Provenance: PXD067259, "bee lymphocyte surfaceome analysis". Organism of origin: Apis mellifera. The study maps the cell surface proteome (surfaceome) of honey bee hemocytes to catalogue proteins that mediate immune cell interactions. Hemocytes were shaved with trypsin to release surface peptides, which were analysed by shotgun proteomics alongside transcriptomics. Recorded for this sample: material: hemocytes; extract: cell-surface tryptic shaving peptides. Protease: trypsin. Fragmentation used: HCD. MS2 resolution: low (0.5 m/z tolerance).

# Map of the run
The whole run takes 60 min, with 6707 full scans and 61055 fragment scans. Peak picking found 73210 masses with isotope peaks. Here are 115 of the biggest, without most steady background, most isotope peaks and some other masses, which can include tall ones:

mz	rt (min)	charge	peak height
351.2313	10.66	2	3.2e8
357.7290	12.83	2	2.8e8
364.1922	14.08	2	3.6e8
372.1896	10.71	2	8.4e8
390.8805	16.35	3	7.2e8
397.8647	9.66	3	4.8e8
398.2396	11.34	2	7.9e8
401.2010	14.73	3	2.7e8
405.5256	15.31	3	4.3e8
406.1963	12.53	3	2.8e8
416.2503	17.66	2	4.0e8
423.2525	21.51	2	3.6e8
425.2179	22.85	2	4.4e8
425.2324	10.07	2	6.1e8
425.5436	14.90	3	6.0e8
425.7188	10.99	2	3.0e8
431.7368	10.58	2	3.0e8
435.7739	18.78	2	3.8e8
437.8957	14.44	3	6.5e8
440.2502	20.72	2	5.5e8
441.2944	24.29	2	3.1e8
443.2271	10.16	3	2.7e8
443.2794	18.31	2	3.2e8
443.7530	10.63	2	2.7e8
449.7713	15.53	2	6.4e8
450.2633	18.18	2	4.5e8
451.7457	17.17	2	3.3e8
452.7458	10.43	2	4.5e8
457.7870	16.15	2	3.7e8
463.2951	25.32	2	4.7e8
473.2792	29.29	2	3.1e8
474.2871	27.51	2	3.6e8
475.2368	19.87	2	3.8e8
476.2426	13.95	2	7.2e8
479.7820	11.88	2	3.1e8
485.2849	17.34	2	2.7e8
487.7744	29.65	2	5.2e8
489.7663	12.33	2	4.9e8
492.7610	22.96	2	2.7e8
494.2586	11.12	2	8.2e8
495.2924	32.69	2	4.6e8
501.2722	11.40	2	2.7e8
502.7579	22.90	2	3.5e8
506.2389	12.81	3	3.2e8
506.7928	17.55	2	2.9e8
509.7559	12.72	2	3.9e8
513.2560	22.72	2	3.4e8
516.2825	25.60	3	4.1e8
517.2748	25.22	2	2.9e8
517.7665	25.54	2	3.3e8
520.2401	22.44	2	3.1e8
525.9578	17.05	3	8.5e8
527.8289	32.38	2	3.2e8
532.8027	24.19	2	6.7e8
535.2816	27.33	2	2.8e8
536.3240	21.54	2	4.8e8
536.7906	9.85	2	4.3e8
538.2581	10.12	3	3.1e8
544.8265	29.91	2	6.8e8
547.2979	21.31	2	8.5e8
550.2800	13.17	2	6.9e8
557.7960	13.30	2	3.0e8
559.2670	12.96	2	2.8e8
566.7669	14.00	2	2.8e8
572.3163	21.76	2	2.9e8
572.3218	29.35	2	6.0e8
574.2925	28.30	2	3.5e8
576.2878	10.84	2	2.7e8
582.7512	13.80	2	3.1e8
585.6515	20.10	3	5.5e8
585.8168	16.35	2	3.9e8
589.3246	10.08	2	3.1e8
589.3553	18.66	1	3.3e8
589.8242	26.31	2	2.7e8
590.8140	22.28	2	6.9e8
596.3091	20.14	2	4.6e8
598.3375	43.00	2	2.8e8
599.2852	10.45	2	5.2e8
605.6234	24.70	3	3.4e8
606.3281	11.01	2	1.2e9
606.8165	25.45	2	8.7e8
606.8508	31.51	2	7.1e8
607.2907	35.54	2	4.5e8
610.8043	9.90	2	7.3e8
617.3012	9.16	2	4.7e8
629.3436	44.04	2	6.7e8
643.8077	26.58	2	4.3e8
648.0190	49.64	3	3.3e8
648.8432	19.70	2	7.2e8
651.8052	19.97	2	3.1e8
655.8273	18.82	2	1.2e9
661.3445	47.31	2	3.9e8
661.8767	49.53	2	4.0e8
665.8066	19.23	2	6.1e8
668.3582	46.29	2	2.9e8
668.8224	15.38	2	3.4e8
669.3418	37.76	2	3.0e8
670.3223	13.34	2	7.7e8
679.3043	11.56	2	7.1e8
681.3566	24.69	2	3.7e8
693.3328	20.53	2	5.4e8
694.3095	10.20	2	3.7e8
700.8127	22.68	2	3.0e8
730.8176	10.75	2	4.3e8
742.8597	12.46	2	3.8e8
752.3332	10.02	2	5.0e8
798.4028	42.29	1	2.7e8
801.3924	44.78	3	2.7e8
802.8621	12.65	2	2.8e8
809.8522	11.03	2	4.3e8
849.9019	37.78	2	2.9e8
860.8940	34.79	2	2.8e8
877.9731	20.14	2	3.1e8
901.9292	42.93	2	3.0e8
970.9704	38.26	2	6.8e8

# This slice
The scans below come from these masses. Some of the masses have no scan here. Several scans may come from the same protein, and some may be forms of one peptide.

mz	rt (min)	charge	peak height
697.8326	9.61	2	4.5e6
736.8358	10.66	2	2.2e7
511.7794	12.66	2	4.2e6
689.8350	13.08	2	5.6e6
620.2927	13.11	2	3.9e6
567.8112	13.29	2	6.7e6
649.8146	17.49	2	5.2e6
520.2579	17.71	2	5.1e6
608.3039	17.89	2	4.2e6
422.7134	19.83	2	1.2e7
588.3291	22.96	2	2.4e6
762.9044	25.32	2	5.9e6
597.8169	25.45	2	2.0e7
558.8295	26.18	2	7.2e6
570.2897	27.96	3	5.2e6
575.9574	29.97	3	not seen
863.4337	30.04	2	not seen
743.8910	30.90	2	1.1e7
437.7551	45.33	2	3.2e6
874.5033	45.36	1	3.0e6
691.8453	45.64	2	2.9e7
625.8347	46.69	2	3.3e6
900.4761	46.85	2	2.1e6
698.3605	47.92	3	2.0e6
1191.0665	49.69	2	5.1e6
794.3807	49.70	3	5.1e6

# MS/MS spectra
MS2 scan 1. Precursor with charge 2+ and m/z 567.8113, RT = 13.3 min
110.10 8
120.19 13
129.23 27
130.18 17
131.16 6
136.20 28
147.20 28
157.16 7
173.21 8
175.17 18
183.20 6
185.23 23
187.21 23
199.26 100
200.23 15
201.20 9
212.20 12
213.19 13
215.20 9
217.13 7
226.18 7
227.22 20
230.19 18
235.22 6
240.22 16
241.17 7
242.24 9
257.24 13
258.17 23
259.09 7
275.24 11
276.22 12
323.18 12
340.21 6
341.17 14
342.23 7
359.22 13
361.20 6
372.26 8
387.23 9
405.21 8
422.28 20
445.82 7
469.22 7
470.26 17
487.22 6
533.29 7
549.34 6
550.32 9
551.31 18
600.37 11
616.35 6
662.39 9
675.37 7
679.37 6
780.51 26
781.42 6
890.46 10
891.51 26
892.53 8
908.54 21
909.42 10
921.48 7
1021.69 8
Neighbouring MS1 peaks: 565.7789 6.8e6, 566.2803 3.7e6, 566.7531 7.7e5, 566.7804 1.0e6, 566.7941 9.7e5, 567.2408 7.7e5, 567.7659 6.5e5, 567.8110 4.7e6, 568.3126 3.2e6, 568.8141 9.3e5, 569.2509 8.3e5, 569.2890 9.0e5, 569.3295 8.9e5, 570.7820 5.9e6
Proposed peptide: IIQTQEFQK
Estimated probability: 0.99
Fragment annotation: y1 (147.20), y2 (275.24), y3 (422.28), y4 (551.31), y4^2 (276.22), y5 (679.37), y5^2 (340.21), y6 (780.51), y7 (908.54), y8 (1021.69), b2 (227.22), y2-18 (257.24), y2-17 (258.17), y3-17 (405.21), y4-18 (533.29), y5-17 (662.39), y7-18 (890.46), y7-17 (891.51), y7-18^2 (445.82), a2 (199.26), imm F (120.19), y6 M+1 (781.42), y7-17 M+1 (892.53), y7 M+1 (909.42)

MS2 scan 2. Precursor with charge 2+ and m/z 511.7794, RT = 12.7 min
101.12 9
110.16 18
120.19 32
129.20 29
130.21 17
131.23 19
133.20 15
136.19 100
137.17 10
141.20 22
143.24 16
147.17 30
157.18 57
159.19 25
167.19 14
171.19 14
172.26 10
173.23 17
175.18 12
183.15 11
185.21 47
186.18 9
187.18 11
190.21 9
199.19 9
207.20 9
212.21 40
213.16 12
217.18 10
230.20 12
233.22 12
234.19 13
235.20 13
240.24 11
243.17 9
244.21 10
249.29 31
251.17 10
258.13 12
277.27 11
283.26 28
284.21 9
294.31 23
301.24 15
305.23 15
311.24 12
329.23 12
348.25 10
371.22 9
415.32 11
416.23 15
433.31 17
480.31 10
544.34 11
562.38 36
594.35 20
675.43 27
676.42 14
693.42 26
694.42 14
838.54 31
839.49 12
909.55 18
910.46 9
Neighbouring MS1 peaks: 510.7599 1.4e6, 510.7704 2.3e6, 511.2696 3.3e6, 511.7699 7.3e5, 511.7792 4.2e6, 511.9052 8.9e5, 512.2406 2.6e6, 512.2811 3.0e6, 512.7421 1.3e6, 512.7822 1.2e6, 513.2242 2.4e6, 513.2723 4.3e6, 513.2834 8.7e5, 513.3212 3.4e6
Proposed peptide: IAYIEQASK
Estimated probability: 0.99
Fragment annotation: y1 (147.17), y2 (234.19), y3 (305.23), y4 (433.31), y5 (562.38), y6 (675.43), y7 (838.54), y8 (909.55), b2 (185.21), b3 (348.25), y1-18 (129.20), y4-18 (415.32), y5-18 (544.34), b2-18 (167.19), a2 (157.18), y2-17 or y4^2 (217.18), imm Y (136.19), y6 M+1 (676.42), y7 M+1 (839.49), y8 M+1 (910.46)

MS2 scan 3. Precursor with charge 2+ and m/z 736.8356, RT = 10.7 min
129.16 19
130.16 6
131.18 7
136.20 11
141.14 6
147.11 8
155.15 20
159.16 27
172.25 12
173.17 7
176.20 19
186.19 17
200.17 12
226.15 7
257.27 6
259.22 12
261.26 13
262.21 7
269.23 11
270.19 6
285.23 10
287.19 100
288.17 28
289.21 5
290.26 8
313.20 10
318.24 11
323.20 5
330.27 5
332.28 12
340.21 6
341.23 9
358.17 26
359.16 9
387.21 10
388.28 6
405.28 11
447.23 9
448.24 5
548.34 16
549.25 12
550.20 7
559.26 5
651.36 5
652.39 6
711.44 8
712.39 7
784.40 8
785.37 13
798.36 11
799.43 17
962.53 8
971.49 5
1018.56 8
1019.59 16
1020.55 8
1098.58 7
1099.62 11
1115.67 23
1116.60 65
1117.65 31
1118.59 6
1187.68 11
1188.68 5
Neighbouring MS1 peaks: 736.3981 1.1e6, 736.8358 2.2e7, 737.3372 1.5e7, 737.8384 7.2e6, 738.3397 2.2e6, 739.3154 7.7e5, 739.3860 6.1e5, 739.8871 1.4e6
Proposed peptide: TGQAPGYSYTDANK
Estimated probability: 0.99
Fragment annotation: y1 (147.11), y2 (261.26), y3 (332.28), y4 (447.23), y5 (548.34), y6 (711.44), y7 (798.36), y9 (1018.56), y10 (1115.67), b2 (159.16), b3 (287.19), b4 (358.17), y1-18 (129.16), y10-17 (1098.58), b2-18 (141.14), b3-18 (269.23), b4-18 (340.21), b4-17 (341.23), a2 (131.18), a3 (259.22), a4 (330.27), imm Y (136.20), b4 M+1 (359.16)

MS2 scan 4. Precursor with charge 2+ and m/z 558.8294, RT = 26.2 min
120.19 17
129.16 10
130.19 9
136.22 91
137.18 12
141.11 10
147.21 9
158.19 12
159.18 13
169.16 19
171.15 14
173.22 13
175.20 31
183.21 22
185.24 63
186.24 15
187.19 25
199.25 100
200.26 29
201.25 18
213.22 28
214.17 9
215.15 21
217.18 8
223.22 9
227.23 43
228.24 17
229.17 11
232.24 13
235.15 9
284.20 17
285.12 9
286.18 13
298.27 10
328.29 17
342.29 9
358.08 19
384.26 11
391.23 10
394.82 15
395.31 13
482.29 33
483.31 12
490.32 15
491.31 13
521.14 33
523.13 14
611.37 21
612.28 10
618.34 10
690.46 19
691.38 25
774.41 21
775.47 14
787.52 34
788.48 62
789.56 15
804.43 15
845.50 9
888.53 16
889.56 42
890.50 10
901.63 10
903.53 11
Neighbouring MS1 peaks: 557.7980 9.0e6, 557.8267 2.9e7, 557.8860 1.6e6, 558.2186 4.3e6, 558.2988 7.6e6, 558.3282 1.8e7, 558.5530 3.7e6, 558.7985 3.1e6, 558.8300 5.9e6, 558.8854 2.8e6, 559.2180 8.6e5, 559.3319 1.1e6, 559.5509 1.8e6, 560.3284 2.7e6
Proposed peptide: none found

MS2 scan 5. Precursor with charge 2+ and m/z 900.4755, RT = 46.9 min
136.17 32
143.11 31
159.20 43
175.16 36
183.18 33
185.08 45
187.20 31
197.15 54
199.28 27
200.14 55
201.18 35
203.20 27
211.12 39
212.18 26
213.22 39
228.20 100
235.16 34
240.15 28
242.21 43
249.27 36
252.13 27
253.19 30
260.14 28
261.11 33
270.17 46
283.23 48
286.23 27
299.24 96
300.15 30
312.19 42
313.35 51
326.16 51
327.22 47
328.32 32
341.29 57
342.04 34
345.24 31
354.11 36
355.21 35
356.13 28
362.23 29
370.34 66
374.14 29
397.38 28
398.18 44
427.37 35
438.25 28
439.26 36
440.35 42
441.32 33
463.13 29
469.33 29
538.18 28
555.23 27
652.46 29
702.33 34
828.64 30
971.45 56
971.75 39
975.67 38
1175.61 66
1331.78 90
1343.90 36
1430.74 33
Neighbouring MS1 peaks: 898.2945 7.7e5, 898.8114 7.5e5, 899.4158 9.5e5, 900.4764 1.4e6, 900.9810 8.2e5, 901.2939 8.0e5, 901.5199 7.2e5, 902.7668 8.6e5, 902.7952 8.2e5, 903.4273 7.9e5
Proposed peptide: NIAAVGVGFPATPLMEGR
Estimated probability: 0.90
Fragment annotation: y1 (175.16), y6 (702.33), y9 (971.45), y11 (1175.61), y13 (1331.78), y14 (1430.74), b2 (228.20), b3 (299.24), b4 (370.34), b5 (469.33), a2 (200.14)

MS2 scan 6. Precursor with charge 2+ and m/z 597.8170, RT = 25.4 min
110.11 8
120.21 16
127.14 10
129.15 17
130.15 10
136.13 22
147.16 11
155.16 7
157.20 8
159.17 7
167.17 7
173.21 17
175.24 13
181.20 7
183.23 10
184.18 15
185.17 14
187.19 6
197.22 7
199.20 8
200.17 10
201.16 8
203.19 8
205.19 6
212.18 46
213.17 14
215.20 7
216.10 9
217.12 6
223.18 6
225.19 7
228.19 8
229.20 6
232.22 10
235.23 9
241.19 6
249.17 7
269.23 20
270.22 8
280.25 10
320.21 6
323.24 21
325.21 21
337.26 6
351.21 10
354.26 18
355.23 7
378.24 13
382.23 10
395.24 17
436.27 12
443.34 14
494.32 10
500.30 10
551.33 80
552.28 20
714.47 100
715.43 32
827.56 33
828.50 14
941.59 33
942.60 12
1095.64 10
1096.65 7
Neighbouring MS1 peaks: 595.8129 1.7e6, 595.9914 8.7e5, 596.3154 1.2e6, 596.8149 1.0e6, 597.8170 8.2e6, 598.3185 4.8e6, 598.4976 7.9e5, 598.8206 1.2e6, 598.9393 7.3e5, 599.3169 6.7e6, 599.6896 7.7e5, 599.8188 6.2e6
Proposed peptide: VGPNLYGVYGR
Estimated probability: 0.99
Fragment annotation: y1 (175.24), y2 (232.22), y3 (395.24), y4 (494.32), y5 (551.33), y6 (714.47), y7 (827.56), y8 (941.59), y10 (1095.64), b2 (157.20), y2-17 (215.20), y3-17 (378.24), b4-17 (351.21), a2 (129.15), imm Y (136.13), y5 M+1 (552.28), y6 M+1 (715.43), y7 M+1 (828.50), y8 M+1 (942.60), y10 M+1 (1096.65)

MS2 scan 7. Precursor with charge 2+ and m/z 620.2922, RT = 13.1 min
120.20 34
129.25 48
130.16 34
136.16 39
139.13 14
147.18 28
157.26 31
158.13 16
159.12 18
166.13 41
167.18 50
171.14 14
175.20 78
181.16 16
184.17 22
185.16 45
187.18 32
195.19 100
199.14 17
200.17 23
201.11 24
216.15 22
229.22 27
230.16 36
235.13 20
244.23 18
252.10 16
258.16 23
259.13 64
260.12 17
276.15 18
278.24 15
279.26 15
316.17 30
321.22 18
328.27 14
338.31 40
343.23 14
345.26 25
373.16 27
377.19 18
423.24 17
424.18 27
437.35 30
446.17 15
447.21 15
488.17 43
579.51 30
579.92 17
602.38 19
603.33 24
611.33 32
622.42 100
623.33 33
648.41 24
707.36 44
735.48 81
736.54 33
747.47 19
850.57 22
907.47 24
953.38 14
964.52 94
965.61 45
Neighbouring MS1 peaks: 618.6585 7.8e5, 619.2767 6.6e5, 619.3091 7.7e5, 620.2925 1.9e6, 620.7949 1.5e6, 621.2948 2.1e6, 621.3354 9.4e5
Proposed peptide: QM(+15.99)GGDLGQVYR
Estimated probability: 0.99
Fragment annotation: y1 (175.20), y2 (338.31), y3 (437.35), y5 (622.42), y6 (735.48), y7 (850.57), y8 (907.47), y9 (964.52), b2 (276.15), y1-18 (157.26), y2-17 (321.22), b2-18 (258.16), b2-17 (259.13), b3-17 (316.17), b4-17 (373.16), p-18^2 (611.33), imm Y (136.16), y5 M+1 (623.33), y6 M+1 (736.54), y9 M+1 (965.61)

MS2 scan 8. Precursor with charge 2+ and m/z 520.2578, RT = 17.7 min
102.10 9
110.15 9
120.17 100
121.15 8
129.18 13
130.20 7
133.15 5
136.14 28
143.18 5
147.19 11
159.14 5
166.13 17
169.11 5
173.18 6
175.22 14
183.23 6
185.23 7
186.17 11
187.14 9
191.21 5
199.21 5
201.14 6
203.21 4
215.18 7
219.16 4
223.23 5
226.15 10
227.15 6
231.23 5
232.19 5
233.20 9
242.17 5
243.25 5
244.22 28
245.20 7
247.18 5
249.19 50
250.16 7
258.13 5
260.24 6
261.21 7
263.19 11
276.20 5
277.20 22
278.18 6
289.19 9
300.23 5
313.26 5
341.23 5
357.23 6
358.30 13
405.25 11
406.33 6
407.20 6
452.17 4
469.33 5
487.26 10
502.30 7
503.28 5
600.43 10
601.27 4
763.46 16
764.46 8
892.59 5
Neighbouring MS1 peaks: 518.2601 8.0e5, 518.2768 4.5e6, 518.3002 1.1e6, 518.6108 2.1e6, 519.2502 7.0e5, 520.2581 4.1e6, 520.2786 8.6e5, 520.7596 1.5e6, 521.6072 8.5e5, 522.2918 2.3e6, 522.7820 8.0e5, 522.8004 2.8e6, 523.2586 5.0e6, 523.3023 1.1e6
Proposed peptide: FEYLENPK
Estimated probability: 0.99
Fragment annotation: y1 (147.19), y2 (244.22), y3 (358.30), y4 (487.26), y5 (600.43), y6 (763.46), y7 (892.59), b2 (277.20), y1-18 (129.18), y2-18 (226.15), y3-17 (341.23), y4-18 (469.33), a2 (249.19), imm Y (136.14), y5 M+1 (601.27), y6 M+1 (764.46)

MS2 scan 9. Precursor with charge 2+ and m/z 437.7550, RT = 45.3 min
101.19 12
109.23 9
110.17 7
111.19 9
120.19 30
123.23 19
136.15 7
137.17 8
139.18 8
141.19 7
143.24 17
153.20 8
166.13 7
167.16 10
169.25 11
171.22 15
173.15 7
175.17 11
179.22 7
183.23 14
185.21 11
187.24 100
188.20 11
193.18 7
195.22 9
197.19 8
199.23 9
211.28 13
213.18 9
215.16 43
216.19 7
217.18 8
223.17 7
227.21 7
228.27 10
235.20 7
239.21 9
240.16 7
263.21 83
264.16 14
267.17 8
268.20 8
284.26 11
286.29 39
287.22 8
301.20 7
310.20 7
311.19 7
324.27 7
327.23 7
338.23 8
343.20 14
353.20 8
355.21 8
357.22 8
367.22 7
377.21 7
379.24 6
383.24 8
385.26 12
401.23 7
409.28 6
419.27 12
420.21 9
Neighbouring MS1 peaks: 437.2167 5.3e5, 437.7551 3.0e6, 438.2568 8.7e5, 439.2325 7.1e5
Proposed peptide: TLAVLNPF
Estimated probability: 0.99
Fragment annotation: y1 (166.13), y2 (263.21), y3 (377.21), b2 (215.16), b3 (286.29), b4 (385.26), b2-18 (197.19), a2 (187.24), imm F (120.19)

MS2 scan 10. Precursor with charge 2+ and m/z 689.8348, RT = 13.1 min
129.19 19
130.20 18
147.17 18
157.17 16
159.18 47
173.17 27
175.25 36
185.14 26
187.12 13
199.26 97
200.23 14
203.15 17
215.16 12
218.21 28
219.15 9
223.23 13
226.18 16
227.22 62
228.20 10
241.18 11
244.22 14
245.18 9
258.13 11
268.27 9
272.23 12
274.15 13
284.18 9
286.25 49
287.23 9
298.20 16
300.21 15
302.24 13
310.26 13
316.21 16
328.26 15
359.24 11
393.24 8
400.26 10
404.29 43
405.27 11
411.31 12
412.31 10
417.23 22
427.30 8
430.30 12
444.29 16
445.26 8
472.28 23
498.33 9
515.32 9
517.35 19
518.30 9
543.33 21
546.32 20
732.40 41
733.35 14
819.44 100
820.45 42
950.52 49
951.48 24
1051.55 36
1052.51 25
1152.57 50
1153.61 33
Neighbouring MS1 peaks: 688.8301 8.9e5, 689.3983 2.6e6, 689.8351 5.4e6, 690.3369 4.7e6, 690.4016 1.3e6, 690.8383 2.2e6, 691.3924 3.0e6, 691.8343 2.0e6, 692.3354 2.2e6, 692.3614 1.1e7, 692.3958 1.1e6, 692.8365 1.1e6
Proposed peptide: LLTTMSGEENQR
Estimated probability: 0.99
Fragment annotation: y1 (175.25), y3 (417.23), y4 (546.32), y6 (732.40), y7 (819.44), y8 (950.52), y9 (1051.55), y10 (1152.57), b2 (227.22), b3 (328.26), y1-18 (157.17), y2-17 (286.25), y3-17 (400.26), b3-18 (310.26), b4-18 (411.31), a2 (199.26), a3 (300.21), y6 M+1 (733.35), y7 M+1 (820.45), y8 M+1 (951.48), y9 M+1 (1052.51), y10 M+1 (1153.61)

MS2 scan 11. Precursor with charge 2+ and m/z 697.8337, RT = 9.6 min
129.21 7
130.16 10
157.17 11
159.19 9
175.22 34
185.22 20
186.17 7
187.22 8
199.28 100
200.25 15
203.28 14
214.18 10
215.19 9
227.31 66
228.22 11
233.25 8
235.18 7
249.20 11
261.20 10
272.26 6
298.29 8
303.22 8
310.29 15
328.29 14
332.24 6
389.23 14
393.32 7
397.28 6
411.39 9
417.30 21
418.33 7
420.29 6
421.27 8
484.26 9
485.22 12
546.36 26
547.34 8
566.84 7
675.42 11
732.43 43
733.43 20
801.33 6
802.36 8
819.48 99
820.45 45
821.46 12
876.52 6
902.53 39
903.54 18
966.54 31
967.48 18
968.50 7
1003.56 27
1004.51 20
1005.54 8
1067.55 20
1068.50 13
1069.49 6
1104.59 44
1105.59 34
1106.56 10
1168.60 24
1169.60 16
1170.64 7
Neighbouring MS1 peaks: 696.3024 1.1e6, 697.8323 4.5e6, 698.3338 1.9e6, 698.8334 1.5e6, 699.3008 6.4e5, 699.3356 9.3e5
Relative to scan 10, the neutral mass is about 16.00 Da heavier. Recurring here: that scan's b2, b3, y1, y3, y4, y6 and y7. Moved by the same mass: scan 10's y8 to 966.54, y9 to 1067.55, y10 to 1168.60.
Proposed peptide: LLTTM(+15.99)SGEENQR
Estimated probability: 0.99
Fragment annotation: y1 (175.22), y2 (303.22), y3 (417.30), y4 (546.36), y5 (675.42), y6 (732.43), y7 (819.48), y8 (966.54), y9 (1067.55), y10 (1168.60), b2 (227.31), b3 (328.29), y1-18 (157.17), y7-18 (801.33), y7-17 (802.36), b3-18 (310.29), b4-18 (411.39), a2 (199.28), y3 M+1 (418.33), y4 M+1 (547.34), y6 M+1 (733.43), y7 M+1 (820.45), y8 M+1 (967.48), y9 M+1 (1068.50), y10 M+1 (1169.60)

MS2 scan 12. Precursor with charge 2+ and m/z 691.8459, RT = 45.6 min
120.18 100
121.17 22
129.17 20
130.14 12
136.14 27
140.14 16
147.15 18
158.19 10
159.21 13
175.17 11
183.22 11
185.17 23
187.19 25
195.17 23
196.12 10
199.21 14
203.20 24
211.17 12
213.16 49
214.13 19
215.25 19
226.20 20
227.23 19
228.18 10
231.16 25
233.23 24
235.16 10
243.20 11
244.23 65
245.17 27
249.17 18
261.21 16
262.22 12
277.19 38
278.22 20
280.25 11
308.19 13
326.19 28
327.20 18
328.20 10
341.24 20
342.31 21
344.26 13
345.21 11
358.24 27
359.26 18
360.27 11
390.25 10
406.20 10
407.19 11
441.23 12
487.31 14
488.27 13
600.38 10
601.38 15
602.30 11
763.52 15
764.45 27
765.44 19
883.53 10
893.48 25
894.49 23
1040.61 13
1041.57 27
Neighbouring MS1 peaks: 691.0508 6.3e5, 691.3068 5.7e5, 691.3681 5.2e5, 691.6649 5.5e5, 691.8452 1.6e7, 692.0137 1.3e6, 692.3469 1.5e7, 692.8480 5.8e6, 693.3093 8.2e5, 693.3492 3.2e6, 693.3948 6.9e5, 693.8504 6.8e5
Compared with scan 8, the neutral mass is about 343.18 Da heavier. Recurring here: that scan's y1, y2, y3, y4, y5 and y6.
Proposed peptide: ETLFEYLENPK
Estimated probability: 0.99
Fragment annotation: y1 (147.15), y2 (244.23), y3 (358.24), y4 (487.31), y5 (600.38), y6 (763.52), b2 (231.16), b3 (344.26), y1-18 (129.17), y2-18 (226.20), y3-17 (341.24), b2-18 (213.16), b3-18 (326.19), a2 (203.20), imm F (120.18), imm Y (136.14)

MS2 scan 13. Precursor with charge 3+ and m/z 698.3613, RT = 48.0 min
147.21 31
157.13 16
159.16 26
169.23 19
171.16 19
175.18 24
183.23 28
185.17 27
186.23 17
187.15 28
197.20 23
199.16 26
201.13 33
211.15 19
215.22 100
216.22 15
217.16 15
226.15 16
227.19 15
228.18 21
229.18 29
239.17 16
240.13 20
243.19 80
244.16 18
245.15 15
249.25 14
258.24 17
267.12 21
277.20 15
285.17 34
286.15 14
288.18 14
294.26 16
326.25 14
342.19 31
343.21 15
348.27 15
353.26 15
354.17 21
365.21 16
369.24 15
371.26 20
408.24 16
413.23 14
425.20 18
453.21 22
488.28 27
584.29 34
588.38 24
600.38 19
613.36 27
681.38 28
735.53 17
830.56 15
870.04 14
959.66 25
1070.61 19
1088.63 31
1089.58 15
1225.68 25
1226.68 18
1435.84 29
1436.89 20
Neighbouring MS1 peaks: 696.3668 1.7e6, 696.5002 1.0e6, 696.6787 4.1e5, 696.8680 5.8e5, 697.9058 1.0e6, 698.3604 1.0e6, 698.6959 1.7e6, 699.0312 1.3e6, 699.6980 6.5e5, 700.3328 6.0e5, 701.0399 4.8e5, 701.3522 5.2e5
Proposed peptide: LELGNMPIHEELEQLTAR
Estimated probability: 0.99
Fragment annotation: y1 (175.18), y5 (588.38), y7 (830.56), y8 (959.66), y9 (1088.63), y10 (1225.68), y10^2 (613.36), y12 (1435.84), b2 (243.19), b4 (413.23), y1-18 (157.13), y2-18 (228.18), y2-17 (229.18), y9-18 (1070.61), a2 (215.22), y9 M+1 (1089.58), y10 M+1 (1226.68), y12 M+1 (1436.89)

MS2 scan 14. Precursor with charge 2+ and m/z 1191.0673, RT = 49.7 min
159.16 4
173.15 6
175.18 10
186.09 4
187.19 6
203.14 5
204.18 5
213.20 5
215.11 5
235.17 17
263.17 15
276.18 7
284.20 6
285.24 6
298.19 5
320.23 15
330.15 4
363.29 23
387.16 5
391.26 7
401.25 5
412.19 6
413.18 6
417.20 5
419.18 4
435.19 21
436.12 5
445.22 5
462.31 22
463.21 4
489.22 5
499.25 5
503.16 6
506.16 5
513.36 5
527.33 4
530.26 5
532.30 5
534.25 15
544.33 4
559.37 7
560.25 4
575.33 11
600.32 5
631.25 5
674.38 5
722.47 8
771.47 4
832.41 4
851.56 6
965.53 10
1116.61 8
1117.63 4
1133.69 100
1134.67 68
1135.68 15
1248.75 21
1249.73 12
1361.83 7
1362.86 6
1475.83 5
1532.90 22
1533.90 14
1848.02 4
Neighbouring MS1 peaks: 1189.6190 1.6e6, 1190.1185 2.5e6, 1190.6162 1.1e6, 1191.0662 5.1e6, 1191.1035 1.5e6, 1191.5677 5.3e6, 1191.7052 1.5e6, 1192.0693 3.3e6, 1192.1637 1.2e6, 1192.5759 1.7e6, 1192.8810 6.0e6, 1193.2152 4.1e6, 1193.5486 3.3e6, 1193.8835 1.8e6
Proposed peptide: DFGDVDSLGNLDPANEFIVSTR
Estimated probability: 0.99
Fragment annotation: y1 (175.18), y2 (276.18), y3 (363.29), y4 (462.31), y5 (575.33), y6 (722.47), y7 (851.56), y8 (965.53), y10 (1133.69), y11 (1248.75), y12 (1361.83), y13 (1475.83), y14 (1532.90), y17 (1848.02), b2 (263.17), b3 (320.23), b4 (435.19), b5 (534.25), y4-17 (445.22), b4-18 (417.20), b6-18 (631.25), b8-17 (832.41), a2 (235.17), b4 M+1 (436.12), y4 M+1 (463.21), y10 M+1 (1134.67), y11 M+1 (1249.73), y12 M+1 (1362.86), y14 M+1 (1533.90)

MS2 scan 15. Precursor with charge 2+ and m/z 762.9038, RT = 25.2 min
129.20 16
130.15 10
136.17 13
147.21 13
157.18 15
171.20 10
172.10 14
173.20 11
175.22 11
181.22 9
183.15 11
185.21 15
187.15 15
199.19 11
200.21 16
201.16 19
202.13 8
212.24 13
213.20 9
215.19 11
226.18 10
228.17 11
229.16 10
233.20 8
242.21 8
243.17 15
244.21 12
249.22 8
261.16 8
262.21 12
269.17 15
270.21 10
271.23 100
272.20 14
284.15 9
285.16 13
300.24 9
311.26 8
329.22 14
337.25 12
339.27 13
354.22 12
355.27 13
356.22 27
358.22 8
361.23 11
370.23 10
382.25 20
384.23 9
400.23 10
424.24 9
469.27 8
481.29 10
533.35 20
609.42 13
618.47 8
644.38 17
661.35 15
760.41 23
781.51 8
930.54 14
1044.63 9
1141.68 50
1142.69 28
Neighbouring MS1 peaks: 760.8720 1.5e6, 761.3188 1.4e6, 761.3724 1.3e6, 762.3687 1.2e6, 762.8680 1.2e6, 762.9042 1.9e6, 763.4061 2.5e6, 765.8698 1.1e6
Proposed peptide: VGNLPNGIVQGDVDK
Estimated probability: 0.99
Fragment annotation: y1 (147.21), y2 (262.21), y3 (361.23), y5 (533.35), y6 (661.35), y7 (760.41), y9 (930.54), y10 (1044.63), y11 (1141.68), b2 (157.18), b3 (271.23), b4 (384.23), b5 (481.29), y6-17 (644.38), a3 (243.17), a4 (356.22), a2 or y1-18 (129.20), y11 M+1 (1142.69)

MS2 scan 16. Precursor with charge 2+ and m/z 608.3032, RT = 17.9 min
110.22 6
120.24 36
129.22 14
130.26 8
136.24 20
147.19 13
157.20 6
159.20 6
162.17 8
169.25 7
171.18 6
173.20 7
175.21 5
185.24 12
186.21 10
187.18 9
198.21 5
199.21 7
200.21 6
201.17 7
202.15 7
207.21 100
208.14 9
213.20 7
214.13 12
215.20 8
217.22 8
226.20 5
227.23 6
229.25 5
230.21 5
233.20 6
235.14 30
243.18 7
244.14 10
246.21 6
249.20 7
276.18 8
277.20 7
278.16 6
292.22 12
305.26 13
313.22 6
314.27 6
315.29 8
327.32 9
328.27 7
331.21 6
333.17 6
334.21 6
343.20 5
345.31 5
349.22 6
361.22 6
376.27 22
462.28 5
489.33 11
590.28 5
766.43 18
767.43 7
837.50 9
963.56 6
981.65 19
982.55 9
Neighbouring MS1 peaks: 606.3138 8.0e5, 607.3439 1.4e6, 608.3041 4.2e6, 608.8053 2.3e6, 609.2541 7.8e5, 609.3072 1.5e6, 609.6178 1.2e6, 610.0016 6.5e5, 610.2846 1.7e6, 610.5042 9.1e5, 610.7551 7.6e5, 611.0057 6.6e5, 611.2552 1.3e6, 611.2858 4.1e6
Proposed peptide: SFGSAGGYIAGTK
Estimated probability: 0.99
Fragment annotation: y1 (147.19), y3 (305.26), y4 (376.27), y5 (489.33), y8 (766.43), y9 (837.50), y11 (981.65), b2 (235.14), b3 (292.22), y1-18 (129.22), y11-18 (963.56), b2-18 (217.22), b4-18 (361.22), a2 (207.21), imm F (120.24), imm Y (136.24), y8 M+1 (767.43), y11 M+1 (982.55)

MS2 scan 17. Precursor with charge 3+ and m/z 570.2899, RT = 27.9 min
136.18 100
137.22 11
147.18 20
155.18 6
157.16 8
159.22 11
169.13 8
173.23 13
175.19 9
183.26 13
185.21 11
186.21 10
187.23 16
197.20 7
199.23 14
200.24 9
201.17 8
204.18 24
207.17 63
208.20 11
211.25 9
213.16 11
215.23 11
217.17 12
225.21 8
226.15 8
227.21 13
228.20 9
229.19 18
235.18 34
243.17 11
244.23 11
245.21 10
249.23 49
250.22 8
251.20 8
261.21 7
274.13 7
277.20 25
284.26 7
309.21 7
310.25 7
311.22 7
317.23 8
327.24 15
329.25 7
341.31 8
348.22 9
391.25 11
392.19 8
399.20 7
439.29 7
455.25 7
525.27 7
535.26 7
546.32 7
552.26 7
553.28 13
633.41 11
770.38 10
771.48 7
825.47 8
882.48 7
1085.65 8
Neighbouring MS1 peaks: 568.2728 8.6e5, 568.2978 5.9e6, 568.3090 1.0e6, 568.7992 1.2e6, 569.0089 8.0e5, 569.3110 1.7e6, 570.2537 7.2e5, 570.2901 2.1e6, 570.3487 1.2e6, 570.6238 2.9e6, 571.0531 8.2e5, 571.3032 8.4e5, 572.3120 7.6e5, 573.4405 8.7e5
Proposed peptide: AYLYLDEAHSTGALGK
Estimated probability: 0.99
Fragment annotation: y1 (147.18), y2 (204.18), y3 (317.23), y3^2 (159.22), y6 (546.32), y7 (633.41), y8 (770.38), y11 (1085.65), b2 (235.18), b3 (348.22), y2-17 (187.23), b2-18 (217.17), a2 (207.17), imm Y (136.18)

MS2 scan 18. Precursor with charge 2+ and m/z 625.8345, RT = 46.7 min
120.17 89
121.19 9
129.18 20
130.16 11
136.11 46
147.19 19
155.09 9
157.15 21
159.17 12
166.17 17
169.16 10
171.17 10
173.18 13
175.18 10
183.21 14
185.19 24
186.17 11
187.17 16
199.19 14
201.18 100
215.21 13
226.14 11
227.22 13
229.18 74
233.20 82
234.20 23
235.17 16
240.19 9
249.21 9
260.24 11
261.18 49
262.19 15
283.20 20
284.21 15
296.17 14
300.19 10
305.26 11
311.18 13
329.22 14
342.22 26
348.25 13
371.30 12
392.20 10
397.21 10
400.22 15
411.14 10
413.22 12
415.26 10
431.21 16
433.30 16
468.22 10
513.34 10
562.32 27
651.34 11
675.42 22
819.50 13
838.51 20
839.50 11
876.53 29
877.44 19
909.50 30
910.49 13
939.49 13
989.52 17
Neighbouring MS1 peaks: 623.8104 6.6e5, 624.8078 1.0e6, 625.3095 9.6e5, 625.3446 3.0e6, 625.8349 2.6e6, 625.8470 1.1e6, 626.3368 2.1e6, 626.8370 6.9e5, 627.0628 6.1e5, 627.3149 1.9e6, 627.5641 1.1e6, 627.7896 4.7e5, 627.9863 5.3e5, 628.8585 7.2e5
Against scan 2, the neutral mass is about 228.11 Da heavier. Recurring here: scan 2's y1, y2, y3, y4, y5, y6, y7 and y8. Moved by the same mass: scan 2's b2 to 413.22 (b4 here).
Proposed peptide: DLIAYIEQASK
Estimated probability: 0.99
Fragment annotation: y1 (147.19), y2 (234.20), y3 (305.26), y4 (433.30), y5 (562.32), y6 (675.42), y7 (838.51), y8 (909.50), b2 (229.18), b3 (342.22), b4 (413.22), y1-18 (129.18), y4-18 (415.26), a2 (201.18), imm Y (136.11), y7 M+1 (839.50), y8 M+1 (910.49)

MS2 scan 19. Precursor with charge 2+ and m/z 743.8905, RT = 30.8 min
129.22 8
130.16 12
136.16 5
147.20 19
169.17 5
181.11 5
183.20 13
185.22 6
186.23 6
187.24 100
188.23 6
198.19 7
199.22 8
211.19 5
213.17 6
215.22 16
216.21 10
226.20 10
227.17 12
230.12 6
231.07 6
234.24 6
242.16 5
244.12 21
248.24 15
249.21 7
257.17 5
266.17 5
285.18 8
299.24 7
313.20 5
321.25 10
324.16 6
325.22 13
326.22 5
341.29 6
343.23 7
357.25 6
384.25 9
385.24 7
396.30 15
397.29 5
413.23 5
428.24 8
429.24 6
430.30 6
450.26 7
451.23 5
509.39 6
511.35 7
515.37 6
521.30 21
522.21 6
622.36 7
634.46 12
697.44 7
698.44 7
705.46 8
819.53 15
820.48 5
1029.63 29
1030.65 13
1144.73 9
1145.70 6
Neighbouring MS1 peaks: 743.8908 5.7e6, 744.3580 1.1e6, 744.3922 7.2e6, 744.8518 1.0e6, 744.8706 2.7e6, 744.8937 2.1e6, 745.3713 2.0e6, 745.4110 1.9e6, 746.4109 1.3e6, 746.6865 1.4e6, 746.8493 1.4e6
Proposed peptide: TIQDPINAIAESSK
Estimated probability: 0.99
Fragment annotation: y1 (147.20), y2 (234.24), y3 (321.25), y4 (450.26), y5 (521.30), y6 (634.46), y7 (705.46), y8 (819.53), y10 (1029.63), y10^2 (515.37), y11 (1144.73), b2 (215.22), b3 (343.23), y1-18 (129.22), y1-17 (130.16), b2-17 (198.19), b3-18 (325.22), a2 (187.24), y5 M+1 (522.21), y8 M+1 (820.48), y10 M+1 (1030.65), y11 M+1 (1145.70)

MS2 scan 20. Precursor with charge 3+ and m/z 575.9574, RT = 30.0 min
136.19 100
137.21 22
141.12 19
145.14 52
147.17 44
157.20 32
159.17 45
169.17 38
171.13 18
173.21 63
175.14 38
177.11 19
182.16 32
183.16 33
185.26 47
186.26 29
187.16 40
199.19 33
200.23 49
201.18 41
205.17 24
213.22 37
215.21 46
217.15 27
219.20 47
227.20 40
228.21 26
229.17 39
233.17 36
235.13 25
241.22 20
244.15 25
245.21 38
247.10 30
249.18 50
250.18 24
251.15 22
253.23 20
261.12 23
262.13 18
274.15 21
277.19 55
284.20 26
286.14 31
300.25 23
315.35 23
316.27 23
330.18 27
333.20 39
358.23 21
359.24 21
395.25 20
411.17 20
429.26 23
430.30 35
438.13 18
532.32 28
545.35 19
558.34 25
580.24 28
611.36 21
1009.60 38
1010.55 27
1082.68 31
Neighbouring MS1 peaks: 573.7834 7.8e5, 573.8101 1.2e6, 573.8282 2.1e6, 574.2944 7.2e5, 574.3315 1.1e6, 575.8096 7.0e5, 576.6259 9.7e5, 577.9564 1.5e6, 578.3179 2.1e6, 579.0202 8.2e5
Proposed peptide: TAIVFGQPESHEPWK
Estimated probability: 0.98
Fragment annotation: y1 (147.17), y2 (333.20), y3 (430.30), y8 (1009.60), b2 (173.21), b3 (286.14), b5 (532.32), b7^2 (359.24), y2-17 (316.27), a2 (145.14), imm W (159.17), y8 M+1 (1010.55)

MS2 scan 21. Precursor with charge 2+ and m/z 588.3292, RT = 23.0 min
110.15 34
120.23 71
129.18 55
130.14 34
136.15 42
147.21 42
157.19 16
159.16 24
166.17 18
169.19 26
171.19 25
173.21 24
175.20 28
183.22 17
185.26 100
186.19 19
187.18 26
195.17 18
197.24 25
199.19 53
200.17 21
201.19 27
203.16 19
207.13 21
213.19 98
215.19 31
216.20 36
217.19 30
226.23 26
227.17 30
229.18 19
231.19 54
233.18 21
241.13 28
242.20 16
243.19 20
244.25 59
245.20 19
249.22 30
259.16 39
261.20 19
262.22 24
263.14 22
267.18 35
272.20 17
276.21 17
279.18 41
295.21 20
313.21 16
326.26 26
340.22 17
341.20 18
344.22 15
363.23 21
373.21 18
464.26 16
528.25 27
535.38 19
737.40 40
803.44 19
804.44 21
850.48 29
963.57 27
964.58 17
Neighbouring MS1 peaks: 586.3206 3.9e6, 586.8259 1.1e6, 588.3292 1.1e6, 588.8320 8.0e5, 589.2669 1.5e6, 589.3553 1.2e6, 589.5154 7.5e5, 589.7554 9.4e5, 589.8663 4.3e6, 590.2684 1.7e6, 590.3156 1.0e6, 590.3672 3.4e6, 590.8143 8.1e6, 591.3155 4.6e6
Proposed peptide: VLLISDATTDK
Estimated probability: 0.99
Fragment annotation: y1 (147.21), y2 (262.22), y3 (363.23), y4 (464.26), y5 (535.38), y7 (737.40), y8 (850.48), y9 (963.57), b2 (213.19), b3 (326.26), y1-18 (129.18), b2-18 (195.17), a2 (185.26), y9 M+1 (964.58)

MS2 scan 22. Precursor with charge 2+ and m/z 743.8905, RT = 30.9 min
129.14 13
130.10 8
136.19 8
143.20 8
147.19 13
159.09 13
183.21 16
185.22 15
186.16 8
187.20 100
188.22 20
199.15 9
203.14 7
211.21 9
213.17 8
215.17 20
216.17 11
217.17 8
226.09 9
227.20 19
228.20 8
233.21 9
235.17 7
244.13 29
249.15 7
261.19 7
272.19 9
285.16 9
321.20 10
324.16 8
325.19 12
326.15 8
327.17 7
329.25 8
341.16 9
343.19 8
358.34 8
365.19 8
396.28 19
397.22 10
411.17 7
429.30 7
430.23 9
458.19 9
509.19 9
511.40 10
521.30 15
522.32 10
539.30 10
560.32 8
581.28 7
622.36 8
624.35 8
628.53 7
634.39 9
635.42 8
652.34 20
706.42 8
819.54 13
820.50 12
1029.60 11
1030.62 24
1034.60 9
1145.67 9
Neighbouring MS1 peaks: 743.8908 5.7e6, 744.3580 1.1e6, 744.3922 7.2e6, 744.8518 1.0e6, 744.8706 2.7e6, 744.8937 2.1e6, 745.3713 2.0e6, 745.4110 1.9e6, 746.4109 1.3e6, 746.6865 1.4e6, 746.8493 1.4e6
Same precursor as scan 19 and at about the same time. Shared peaks include scan 19's b2, b3, y1, y3, y5, y6, y8 and y10.
Proposed peptide: TIQDPINAIAESSK
Estimated probability: 0.99
Fragment annotation: y1 (147.19), y3 (321.20), y5 (521.30), y6 (634.39), y8 (819.54), y10 (1029.60), b2 (215.17), b3 (343.19), b4 (458.19), y1-18 (129.14), b3-18 (325.19), a2 (187.20), a4 (430.23)

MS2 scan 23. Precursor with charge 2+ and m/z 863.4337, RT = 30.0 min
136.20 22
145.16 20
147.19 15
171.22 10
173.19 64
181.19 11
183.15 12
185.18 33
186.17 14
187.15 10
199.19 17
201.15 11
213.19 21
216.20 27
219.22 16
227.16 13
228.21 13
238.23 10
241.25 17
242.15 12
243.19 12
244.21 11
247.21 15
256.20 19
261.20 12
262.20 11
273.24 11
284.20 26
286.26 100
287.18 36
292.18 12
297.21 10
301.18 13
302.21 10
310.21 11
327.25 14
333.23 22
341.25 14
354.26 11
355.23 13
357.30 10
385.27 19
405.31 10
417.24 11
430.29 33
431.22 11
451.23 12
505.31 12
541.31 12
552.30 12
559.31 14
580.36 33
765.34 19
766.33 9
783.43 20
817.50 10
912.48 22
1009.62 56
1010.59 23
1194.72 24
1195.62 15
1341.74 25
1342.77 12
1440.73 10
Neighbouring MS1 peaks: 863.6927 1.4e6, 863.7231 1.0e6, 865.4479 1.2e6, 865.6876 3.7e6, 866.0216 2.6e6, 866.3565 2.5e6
Same neutral mass as scan 20, in a different charge state and at about the same time. Recurring here: that scan's b2, b3, y1, y2, y3 and y8.
Proposed peptide: TAIVFGQPESHEPWK
Estimated probability: 0.99
Fragment annotation: y1 (147.19), y2 (333.23), y3 (430.29), y4 (559.31), y6 (783.43), y7 (912.48), y8 (1009.62), y8^2 (505.31), y10 (1194.72), y11 (1341.74), y12 (1440.73), b2 (173.19), b3 (286.26), b4 (385.27), y4-18 (541.31), a2 (145.16), a4 (357.30), y3 M+1 (431.22), y8 M+1 (1010.59), y10 M+1 (1195.62), y11 M+1 (1342.77)

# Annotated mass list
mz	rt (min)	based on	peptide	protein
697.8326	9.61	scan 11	LLTTM(+15.99)SGEENQR	Protein YIPF5 (A0A7M7GVX5)
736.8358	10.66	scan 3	TGQAPGYSYTDANK	cytC
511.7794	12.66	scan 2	IAYIEQASK	cytC
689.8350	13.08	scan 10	LLTTMSGEENQR	Protein YIPF5 (A0A7M7GVX5)
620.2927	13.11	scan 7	QM(+15.99)GGDLGQVYR	ARGK
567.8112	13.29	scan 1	IIQTQEFQK	Peptide deformylase (A0A7M7GRA8)
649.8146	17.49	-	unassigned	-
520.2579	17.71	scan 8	FEYLENPK	cytC
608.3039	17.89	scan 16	SFGSAGGYIAGTK	serine C-palmitoyltransferase (A0A7M7R526)
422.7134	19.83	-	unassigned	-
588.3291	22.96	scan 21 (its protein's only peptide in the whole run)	VLLISDATTDK	Insulin-degrading enzyme (A0A7M7MS50) (rests on one peptide)
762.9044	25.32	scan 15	VGNLPNGIVQGDVDK	Eukaryotic translation initiation factor 4H (A0A7M7R619)
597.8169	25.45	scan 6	VGPNLYGVYGR	cytC
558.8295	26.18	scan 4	unassigned	-
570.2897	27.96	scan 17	AYLYLDEAHSTGALGK	serine C-palmitoyltransferase (A0A7M7R526)
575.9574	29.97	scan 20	TAIVFGQPESHEPWK	serine C-palmitoyltransferase (A0A7M7R526)
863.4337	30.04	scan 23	TAIVFGQPESHEPWK	serine C-palmitoyltransferase (A0A7M7R526)
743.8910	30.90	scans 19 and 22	TIQDPINAIAESSK	Eukaryotic translation initiation factor 4H (A0A7M7R619)
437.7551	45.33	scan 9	TLAVLNPF	Protein YIPF5 (A0A7M7GVX5)
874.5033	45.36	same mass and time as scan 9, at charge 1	TLAVLNPF	Protein YIPF5 (A0A7M7GVX5)
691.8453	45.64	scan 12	ETLFEYLENPK	cytC
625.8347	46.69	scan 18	DLIAYIEQASK	cytC
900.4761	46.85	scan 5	NIAAVGVGFPATPLMEGR	serine C-palmitoyltransferase (A0A7M7R526)
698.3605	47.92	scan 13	LELGNMPIHEELEQLTAR	serine C-palmitoyltransferase (A0A7M7R526)
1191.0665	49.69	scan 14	DFGDVDSLGNLDPANEFIVSTR	ARGK
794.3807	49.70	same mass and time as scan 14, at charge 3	DFGDVDSLGNLDPANEFIVSTR	ARGK

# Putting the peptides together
- Scans 2, 3, 6, 8, 12 and 18: 6 peptides of Cytochrome c (cytC, P00038). These scans cover residues 33-43, 45-58, 67-77 and 98-108 of its 108 residues.
- Scans 5, 13, 16, 17, 20 and 23: 5 peptides of serine C-palmitoyltransferase (411447, A0A7M7R526). These scans cover residues 201-218, 287-301, 332-347, 373-385 and 483-500 of its 551 residues.
- Scans 7 and 14: 2 peptides of Arginine kinase (ARGK, O61367). These scans cover residues 102-123 and 233-243 of its 355 residues.
- Scans 9, 10 and 11: 2 peptides of Protein YIPF5 (102654121, A0A7M7GVX5). These scans cover residues 92-99 and 218-229 of its 249 residues.
- Scans 15, 19 and 22: 2 peptides of Eukaryotic translation initiation factor 4H (409379, A0A7M7R619). These scans cover residues 34-48 and 241-254 of its 274 residues.